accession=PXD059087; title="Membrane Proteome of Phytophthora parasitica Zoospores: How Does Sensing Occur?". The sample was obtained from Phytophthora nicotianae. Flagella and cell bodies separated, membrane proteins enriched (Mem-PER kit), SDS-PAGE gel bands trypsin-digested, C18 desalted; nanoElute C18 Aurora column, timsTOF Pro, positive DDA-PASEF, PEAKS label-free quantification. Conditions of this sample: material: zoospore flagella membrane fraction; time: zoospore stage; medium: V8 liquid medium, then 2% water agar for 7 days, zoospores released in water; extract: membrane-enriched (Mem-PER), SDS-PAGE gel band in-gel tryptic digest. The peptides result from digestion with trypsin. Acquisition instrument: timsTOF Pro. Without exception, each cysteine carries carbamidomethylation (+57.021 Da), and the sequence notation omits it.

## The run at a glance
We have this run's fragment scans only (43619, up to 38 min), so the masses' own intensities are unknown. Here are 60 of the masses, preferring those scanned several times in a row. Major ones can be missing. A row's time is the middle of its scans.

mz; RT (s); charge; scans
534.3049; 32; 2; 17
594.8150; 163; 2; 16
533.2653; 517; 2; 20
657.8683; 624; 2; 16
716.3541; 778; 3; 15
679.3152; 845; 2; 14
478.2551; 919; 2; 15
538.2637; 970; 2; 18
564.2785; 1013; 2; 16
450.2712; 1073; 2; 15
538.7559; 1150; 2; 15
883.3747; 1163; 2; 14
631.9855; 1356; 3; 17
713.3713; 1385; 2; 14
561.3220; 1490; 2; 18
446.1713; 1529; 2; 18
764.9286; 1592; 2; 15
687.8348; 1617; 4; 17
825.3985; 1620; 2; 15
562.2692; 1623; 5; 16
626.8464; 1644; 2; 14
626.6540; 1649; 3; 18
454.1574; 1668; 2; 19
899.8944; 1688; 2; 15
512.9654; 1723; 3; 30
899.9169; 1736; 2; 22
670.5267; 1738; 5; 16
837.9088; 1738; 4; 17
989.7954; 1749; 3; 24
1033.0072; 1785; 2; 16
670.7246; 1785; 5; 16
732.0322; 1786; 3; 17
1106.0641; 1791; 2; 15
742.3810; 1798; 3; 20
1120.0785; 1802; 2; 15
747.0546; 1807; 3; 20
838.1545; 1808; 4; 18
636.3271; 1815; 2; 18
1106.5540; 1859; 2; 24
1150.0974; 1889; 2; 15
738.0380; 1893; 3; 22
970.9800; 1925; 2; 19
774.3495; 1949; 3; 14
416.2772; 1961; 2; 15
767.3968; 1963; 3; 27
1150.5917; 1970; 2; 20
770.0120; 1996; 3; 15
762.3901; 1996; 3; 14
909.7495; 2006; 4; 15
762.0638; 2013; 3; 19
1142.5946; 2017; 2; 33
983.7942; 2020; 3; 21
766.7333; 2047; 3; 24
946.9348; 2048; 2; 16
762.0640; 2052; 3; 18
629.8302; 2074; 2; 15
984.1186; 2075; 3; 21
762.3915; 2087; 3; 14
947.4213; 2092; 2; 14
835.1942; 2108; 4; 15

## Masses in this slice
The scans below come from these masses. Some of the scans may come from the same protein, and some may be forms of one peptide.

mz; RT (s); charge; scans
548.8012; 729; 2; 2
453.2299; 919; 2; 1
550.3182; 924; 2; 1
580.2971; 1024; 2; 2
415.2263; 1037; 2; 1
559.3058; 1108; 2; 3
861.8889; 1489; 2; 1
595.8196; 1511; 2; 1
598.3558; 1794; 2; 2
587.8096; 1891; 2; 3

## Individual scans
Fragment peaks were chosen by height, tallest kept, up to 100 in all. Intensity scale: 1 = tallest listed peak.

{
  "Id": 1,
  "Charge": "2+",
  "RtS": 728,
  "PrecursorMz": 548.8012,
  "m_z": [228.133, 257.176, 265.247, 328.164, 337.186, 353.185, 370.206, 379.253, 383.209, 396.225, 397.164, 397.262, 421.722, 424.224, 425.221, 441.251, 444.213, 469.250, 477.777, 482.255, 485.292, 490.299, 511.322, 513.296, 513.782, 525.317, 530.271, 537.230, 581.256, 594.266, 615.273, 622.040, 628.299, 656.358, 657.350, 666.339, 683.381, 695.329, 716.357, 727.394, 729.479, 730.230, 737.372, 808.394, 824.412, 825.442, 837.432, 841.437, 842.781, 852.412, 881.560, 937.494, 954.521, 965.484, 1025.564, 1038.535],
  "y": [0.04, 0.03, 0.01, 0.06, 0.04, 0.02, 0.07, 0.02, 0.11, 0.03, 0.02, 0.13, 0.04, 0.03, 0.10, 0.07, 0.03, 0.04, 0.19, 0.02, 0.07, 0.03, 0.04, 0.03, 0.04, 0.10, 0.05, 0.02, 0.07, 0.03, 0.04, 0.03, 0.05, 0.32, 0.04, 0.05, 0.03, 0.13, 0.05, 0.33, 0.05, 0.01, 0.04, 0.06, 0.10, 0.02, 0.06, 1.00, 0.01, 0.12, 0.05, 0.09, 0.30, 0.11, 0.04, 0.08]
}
Possible peptides:
1. AALNAMGAHIK, probability 99%
From: Calcium-binding protein CML22 (AM587_10003260, W2II29)
Assignments: int(LN) (228.13); b4-NH3 (353.19); b4 (370.21); int(MGAH) (397.16); y3 (397.26); b5-NH3 (424.22); b5 (441.25); y9-NH3^2 (469.25); y5 (525.32); y6 (656.36); y7 (727.39); y8-NH3 (824.41); y8 (841.44); y9-NH3 (937.49); y9 (954.52); y10 (1025.56)

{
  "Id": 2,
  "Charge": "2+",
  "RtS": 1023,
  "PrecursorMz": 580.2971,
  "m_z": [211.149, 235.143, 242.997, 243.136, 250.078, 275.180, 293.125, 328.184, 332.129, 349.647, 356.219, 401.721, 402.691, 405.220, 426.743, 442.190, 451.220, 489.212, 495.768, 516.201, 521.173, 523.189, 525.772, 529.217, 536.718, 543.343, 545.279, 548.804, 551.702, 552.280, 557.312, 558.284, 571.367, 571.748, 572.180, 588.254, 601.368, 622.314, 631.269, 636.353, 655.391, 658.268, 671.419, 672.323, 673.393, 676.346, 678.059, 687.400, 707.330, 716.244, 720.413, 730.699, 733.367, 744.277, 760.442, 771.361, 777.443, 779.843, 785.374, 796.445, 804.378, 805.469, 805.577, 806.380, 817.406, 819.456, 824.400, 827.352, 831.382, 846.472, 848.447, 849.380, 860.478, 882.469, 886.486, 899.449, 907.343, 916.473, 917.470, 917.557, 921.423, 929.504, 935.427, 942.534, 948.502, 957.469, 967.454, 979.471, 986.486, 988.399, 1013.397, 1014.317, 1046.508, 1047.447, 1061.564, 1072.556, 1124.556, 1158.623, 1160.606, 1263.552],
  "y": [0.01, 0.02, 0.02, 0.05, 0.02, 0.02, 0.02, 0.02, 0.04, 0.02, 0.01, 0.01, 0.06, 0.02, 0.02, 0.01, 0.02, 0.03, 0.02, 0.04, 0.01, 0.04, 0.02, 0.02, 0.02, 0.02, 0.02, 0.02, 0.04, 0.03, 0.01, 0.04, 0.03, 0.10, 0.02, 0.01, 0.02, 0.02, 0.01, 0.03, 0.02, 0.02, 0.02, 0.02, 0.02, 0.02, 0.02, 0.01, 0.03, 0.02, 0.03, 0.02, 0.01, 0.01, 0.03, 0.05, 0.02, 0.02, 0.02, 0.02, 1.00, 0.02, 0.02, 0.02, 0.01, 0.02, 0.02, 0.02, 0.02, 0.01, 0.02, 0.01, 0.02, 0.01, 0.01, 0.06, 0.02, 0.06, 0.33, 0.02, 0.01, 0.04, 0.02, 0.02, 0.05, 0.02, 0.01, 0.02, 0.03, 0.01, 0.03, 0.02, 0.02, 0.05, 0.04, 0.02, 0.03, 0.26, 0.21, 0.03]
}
Possible peptides:
1. LELPSSEDAAK, probability 85%
From: Nucleotide exchange factor SIL1 (L914_06525, W2NM92)
Assignments: b2 (243.14); b3 (356.22); y8^2 (402.69); int(PSSED) (516.20); y7 (707.33); y8 (804.38); y9-H2O (899.45); y9 (917.47); y10 (1046.51)

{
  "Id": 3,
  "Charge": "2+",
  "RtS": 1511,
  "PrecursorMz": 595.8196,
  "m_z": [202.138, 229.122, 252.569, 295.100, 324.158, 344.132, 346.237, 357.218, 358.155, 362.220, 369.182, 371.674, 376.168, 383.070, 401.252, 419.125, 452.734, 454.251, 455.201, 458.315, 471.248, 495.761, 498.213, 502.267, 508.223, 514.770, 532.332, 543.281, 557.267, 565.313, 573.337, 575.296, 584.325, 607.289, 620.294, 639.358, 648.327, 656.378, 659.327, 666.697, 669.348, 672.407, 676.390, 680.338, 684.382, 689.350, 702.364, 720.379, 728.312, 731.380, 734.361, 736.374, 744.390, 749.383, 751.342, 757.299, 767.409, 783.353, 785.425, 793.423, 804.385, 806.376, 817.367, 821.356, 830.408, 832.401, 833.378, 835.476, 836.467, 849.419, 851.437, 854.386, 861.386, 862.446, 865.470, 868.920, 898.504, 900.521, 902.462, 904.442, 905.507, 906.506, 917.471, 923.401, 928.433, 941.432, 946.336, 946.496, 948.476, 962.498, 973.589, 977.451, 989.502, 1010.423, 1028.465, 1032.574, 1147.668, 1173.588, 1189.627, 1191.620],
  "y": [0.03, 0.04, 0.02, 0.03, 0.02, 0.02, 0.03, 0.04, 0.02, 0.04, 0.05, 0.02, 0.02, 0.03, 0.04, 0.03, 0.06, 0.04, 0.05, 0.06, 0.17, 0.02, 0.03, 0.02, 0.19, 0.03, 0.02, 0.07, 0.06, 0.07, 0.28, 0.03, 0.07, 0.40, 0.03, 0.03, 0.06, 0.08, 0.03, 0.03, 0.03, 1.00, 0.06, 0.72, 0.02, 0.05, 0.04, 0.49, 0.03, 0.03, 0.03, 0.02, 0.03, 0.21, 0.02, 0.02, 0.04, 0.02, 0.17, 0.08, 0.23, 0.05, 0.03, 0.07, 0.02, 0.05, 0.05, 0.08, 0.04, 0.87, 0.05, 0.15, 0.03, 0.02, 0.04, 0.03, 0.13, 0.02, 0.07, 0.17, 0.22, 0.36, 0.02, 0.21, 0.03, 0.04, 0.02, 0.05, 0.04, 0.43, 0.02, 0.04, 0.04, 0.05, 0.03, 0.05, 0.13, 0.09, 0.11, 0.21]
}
Possible peptides:
1. EVIELVDAM(+15.99)R, probability 80%
From: Nucleotide exchange factor SIL1 (L914_06525, W2NM92), if the peptide is right
Assignments: b2 (229.12); y3-NH3 (376.17); b4 (471.25); y4 (508.22); b5 (584.33); y5 (607.29); y6-CH4SO (656.38); y6-H2O (702.36); y6 (720.38); y7-CH4SO (785.43); y7-NH3 (832.40); y7 (849.42); b8-H2O (851.44); y8-CH4SO (898.50); y8 (962.50)

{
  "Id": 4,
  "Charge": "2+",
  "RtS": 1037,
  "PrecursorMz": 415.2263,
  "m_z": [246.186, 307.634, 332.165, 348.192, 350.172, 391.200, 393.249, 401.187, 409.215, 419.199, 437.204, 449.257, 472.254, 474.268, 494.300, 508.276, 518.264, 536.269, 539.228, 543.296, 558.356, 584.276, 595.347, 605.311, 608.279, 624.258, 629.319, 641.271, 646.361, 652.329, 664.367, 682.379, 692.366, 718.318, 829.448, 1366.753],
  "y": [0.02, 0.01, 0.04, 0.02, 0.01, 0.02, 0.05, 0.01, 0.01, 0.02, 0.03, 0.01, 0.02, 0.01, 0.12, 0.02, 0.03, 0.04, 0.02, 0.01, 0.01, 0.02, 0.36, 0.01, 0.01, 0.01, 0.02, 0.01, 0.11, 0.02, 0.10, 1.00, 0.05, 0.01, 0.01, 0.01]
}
Possible peptides:
1. FSTTFVK, probability 99%
From: Nucleotide exchange factor SIL1 (L914_06525, W2NM92)
Assignments: y2 (246.19); int(TFV) (348.19); int(TTF) (350.17); y3 (393.25); b4-H2O (419.20); b4 (437.20); y4 (494.30); b5 (584.28); y5 (595.35); y6-H2O (664.37); y6 (682.38); prec (829.45)

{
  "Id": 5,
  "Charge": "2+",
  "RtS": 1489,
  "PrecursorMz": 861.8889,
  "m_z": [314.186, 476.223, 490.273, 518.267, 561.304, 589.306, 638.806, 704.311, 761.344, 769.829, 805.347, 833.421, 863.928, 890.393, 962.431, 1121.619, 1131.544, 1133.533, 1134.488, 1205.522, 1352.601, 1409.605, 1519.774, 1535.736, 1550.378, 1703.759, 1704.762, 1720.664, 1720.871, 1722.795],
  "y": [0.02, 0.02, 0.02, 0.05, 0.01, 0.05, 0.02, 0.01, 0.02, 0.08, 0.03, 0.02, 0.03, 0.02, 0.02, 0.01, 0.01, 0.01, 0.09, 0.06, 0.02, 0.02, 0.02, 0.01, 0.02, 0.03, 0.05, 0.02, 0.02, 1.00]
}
Possible peptides:
1. LAEGFAGDEELDAEEK, probability 99%
From: Nucleotide exchange factor SIL1 (L914_06525, W2NM92)
Assignments: b5 (518.27); a6 (561.30); b6 (589.31); b8 (761.34); y14^2 (769.83); y15^2 (805.35); b9 (890.39); y8 (962.43); y10 (1134.49); y11 (1205.52); y12 (1352.60); y13 (1409.61)

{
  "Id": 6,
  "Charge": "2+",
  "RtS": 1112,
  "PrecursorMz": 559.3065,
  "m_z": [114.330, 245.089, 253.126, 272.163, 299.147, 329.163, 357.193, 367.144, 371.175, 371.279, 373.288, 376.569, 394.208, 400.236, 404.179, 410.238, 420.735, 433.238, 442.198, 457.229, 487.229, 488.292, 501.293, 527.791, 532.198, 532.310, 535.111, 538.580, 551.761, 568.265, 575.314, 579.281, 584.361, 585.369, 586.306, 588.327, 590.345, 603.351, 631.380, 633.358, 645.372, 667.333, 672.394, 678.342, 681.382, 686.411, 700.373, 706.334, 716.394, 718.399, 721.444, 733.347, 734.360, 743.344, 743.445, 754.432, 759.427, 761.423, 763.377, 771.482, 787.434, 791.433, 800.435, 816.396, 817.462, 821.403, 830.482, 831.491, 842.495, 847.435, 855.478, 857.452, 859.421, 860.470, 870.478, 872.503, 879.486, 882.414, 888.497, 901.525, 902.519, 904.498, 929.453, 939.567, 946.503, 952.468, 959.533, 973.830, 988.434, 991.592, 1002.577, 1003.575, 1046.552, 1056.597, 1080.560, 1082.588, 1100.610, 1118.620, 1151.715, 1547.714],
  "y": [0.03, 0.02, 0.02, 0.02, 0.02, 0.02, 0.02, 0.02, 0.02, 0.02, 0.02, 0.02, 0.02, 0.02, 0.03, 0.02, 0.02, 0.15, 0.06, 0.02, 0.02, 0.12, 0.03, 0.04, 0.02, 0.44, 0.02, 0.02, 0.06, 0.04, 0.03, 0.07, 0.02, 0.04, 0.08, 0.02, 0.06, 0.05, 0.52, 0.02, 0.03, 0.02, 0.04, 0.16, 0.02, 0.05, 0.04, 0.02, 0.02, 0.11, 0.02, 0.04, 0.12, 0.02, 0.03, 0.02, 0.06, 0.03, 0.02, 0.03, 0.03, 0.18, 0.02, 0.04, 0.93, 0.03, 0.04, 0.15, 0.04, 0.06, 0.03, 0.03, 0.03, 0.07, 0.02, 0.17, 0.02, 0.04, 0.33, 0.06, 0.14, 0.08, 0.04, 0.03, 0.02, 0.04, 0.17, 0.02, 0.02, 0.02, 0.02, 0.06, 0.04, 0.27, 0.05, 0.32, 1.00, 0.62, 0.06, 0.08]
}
Possible peptides:
1. ASAAWVVGSAAK, probability 99%
From: Nucleotide exchange factor SIL1 (L914_06525, W2NM92)
Assignments: y3-NH3 (272.16); int(AAW) (329.16); int(AWV) (357.19); y5 (433.24); b5 (487.23); y6 (532.31); b6 (586.31); y7 (631.38); y8-NH3 (800.44); y8 (817.46); y9-H2O (870.48); y9 (888.50); y10 (959.53); y11 (1046.55)

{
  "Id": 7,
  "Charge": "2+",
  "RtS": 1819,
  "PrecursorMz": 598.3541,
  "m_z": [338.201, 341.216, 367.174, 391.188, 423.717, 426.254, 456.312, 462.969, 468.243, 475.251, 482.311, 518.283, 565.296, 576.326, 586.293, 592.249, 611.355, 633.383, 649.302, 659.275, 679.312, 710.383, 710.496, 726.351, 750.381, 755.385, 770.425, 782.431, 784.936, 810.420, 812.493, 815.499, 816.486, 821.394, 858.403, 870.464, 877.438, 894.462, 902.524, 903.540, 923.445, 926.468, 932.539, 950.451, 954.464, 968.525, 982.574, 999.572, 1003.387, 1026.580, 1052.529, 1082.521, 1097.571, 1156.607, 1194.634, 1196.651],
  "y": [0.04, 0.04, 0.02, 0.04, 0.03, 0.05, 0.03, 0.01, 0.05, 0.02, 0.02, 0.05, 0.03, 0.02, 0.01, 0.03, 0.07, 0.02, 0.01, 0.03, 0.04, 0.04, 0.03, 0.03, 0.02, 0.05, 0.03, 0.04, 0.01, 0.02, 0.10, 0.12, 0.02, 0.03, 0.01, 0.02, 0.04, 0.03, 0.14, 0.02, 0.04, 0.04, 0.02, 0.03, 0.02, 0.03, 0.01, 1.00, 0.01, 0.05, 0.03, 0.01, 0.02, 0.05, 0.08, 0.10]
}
Possible peptides:
1. PVPSALIELEK, probability 35%
From: Nucleotide exchange factor SIL1 (L914_06525, W2NM92), if the peptide is right
Assignments: y4 (518.28); y7 (815.50); y8 (902.52); y9 (999.57)

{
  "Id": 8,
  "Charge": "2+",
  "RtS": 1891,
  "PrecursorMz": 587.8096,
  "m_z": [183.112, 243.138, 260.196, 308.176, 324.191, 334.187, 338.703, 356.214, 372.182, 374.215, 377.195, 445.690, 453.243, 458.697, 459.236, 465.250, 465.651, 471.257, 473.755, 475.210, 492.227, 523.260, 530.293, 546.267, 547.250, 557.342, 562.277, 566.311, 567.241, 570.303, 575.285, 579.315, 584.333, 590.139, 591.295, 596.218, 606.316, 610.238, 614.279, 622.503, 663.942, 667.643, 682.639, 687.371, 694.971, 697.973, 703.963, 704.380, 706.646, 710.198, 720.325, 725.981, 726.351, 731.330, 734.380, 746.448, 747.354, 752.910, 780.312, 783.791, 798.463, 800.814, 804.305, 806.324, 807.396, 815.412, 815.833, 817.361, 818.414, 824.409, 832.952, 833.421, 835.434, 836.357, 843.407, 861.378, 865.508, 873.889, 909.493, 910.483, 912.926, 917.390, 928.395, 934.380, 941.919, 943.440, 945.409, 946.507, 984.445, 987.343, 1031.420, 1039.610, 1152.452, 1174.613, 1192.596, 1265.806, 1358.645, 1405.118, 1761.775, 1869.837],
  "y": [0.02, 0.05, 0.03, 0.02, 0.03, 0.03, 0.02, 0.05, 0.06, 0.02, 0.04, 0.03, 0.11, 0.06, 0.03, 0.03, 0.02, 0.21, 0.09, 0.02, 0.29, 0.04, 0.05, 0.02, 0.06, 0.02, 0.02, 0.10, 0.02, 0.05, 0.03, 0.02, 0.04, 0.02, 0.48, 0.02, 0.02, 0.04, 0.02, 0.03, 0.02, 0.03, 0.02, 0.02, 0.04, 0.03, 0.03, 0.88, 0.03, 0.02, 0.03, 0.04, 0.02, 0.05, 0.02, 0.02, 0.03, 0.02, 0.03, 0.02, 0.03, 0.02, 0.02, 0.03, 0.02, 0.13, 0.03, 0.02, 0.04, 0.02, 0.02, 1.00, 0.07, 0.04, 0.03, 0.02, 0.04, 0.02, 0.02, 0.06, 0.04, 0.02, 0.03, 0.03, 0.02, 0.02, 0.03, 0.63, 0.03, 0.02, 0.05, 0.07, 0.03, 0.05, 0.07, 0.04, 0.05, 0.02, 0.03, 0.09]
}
Possible peptides:
1. EVIELVDAMR, probability 99%
From: Nucleotide exchange factor SIL1 (L914_06525, W2NM92)
Assignments: b3-H2O (324.19); y3 (377.20); b4-H2O (453.24); y8-NH3^2 (465.25); y8^2 (473.76); y4 (492.23); b5 (584.33); y5 (591.30); y6 (704.38); y7-H2O (815.41); y7 (833.42); y8 (946.51); prec (1174.61)

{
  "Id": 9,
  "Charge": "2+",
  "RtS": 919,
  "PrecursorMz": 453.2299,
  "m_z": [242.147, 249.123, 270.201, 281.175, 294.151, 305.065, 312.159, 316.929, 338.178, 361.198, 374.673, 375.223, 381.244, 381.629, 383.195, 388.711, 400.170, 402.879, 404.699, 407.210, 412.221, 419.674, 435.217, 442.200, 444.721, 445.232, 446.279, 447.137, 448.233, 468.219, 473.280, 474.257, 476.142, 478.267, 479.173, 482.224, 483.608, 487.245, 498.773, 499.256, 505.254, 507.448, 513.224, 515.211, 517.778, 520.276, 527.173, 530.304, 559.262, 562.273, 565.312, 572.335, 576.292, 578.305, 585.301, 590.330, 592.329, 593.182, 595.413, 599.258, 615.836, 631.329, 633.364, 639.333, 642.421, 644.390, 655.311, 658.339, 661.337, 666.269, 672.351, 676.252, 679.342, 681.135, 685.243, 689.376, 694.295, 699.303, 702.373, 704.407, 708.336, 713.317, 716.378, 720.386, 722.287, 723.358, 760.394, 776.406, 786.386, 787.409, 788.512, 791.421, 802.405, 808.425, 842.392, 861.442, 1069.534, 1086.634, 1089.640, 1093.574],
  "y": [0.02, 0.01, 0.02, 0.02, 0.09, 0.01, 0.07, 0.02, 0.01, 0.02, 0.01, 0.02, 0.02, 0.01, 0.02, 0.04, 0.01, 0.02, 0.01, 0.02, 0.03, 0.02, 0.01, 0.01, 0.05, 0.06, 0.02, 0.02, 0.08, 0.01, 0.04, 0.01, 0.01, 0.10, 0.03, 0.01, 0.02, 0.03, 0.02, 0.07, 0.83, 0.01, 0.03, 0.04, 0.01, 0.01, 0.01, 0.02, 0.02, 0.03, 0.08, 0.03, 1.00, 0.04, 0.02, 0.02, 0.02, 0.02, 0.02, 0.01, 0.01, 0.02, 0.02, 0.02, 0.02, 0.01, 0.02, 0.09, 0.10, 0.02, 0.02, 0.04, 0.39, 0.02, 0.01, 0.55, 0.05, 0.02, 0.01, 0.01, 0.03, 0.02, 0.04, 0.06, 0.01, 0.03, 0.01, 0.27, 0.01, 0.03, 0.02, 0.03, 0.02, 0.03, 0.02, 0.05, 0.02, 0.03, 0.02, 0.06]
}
Possible peptides:
1. ESLAGSWR, probability 99%
From: Mitochondrial import inner membrane translocase subunit TIM22 (L914_02214, W2HI11)
Assignments: b3-H2O (312.16); y2 (361.20); b4-H2O (383.20); y7^2 (388.71); prec-NH3^2 (444.72); y3 (448.23); y4-H2O (487.25); y4 (505.25); y5-NH3 (559.26); y5 (576.29); y6-NH3 (672.35); y6 (689.38); y7 (776.41)

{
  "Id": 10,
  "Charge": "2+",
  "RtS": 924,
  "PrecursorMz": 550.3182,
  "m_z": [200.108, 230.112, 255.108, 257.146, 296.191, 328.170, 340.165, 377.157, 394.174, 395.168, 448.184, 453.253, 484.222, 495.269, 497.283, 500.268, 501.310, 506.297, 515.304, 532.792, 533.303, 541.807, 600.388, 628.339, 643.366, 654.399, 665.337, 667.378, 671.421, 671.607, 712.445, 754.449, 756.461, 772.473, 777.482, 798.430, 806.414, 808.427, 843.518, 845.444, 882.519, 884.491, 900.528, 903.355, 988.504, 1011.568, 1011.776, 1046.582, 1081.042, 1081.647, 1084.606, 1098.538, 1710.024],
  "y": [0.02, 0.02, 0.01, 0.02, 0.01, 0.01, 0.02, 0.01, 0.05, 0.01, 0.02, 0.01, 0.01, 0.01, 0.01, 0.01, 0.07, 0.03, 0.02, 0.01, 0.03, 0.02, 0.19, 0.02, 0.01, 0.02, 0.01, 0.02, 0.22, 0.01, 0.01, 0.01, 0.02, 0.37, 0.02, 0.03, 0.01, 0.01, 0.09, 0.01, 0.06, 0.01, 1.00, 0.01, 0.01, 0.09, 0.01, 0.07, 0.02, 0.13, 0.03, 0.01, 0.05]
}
Possible peptides:
1. AQGATAVINVR, probability 99%
From: Phosphatidylinositol-4-phosphate-5-kinase (Pi-PIPK-D2) (AM587_10009053, A0A0W8DFU1)
Assignments: y4 (501.31); prec-NH3^2 (541.81); y5 (600.39); y6-NH3 (654.40); y6 (671.42); y7-H2O (754.45); y7 (772.47); b9-H2O (808.43); y8 (843.52); y9-H2O (882.52); y9 (900.53); y10-NH3 (1011.57)

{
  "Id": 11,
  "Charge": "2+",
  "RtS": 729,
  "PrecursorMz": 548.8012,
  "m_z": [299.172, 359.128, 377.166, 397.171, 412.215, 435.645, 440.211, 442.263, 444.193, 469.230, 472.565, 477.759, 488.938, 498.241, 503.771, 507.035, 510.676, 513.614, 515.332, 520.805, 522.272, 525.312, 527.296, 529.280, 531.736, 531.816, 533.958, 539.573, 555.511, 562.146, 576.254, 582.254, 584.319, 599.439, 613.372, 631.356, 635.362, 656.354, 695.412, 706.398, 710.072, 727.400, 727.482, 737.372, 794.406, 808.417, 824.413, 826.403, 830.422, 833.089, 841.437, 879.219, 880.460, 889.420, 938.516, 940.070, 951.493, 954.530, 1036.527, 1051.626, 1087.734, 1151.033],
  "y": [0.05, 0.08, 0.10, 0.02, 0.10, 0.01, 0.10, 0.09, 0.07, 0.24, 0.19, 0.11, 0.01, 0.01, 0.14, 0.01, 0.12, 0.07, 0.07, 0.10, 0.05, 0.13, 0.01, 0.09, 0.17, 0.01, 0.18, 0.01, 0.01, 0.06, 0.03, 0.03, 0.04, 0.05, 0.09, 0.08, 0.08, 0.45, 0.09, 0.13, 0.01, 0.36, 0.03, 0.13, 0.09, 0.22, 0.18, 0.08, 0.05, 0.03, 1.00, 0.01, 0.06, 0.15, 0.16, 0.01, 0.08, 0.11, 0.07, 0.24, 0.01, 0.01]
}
The same precursor as scan 1 and at about the same time. Shared peaks include that scan's y5, y6, y7, y8 and y9.
Possible peptides:
1. AALNAMGAHIK, probability 99%
From: Calcium-binding protein CML22 (AM587_10003260, W2II29)
Assignments: int(ALN) (299.17); y9^2 (477.76); y5 (525.31); y6 (656.35); y7 (727.40); y8-NH3 (824.41); y8 (841.44); y9 (954.53)

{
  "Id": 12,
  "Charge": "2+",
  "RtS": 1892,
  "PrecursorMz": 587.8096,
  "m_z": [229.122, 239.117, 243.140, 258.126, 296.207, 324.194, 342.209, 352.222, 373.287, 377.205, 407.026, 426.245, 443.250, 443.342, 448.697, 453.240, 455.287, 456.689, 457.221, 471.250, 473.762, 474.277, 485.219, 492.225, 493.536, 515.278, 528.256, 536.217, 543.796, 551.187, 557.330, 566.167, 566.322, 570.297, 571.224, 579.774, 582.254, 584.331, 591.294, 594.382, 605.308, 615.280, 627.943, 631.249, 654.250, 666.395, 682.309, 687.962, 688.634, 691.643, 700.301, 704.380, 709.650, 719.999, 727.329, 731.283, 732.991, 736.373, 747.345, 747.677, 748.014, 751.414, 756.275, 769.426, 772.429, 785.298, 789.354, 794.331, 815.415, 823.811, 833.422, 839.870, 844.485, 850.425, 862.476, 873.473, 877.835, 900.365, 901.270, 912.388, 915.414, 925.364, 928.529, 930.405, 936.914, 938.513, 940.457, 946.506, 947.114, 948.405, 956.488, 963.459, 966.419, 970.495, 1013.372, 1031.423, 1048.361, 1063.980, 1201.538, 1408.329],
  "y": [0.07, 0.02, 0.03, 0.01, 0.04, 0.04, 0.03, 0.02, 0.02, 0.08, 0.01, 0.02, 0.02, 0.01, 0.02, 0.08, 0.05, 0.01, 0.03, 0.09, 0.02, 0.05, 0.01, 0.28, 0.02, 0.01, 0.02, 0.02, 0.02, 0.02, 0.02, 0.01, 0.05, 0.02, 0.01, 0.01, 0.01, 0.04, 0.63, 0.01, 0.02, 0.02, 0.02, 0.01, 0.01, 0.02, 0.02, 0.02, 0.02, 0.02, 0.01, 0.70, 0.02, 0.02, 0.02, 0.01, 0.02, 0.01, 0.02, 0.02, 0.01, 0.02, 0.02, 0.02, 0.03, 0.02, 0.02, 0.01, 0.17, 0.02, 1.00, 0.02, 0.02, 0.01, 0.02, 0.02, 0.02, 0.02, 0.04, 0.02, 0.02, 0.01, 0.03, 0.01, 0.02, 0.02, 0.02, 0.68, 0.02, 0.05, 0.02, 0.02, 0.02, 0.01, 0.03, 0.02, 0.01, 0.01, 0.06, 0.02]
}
The same precursor as scan 8 and at about the same time. Shared peaks include scan 8's b5, y4, y5, y6, y7, y8 and y8^2.
Possible peptides:
1. EVIELVDAMR, probability 99%
From: Nucleotide exchange factor SIL1 (L914_06525, W2NM92)
Assignments: b2 (229.12); b3-H2O (324.19); a4 (443.25); b4-H2O (453.24); int(VIEL) (455.29); b4 (471.25); y8^2 (473.76); y4 (492.23); b5-H2O (566.32); b5 (584.33); y5 (591.29); y6 (704.38); y7-H2O (815.42); y7 (833.42); y8 (946.51)

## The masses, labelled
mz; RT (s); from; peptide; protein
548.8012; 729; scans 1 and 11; AALNAMGAHIK; Calcium-binding protein CML22 (W2II29)
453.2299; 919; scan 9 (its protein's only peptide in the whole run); ESLAGSWR; Mitochondrial import inner membrane translocase subunit TIM22 (W2HI11) (rests on one peptide)
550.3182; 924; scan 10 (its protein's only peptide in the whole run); AQGATAVINVR; Phosphatidylinositol-4-phosphate-5-kinase (Pi-PIPK-D2) (A0A0W8DFU1) (rests on one peptide)
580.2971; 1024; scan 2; LELPSSEDAAK; Nucleotide exchange factor SIL1 (W2NM92)
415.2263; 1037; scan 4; FSTTFVK; Nucleotide exchange factor SIL1 (W2NM92)
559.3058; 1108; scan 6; ASAAWVVGSAAK; Nucleotide exchange factor SIL1 (W2NM92)
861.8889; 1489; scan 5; LAEGFAGDEELDAEEK; Nucleotide exchange factor SIL1 (W2NM92)
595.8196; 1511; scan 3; EVIELVDAM(+15.99)R (uncertain); Nucleotide exchange factor SIL1 (W2NM92), if the peptide is right
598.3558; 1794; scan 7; PVPSALIELEK (only a guess); Nucleotide exchange factor SIL1 (W2NM92), if the peptide is right
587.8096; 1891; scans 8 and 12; EVIELVDAMR; Nucleotide exchange factor SIL1 (W2NM92)

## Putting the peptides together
- Scans 2, 4, 5, 6, 8 and 12: 5 peptides of Nucleotide exchange factor SIL1 (L914_06525, W2NM92). These scans cover residues 296-307, 331-341, 436-442, 451-460 and 482-497 of its 511 residues. Scans 3 and 7 may belong here too.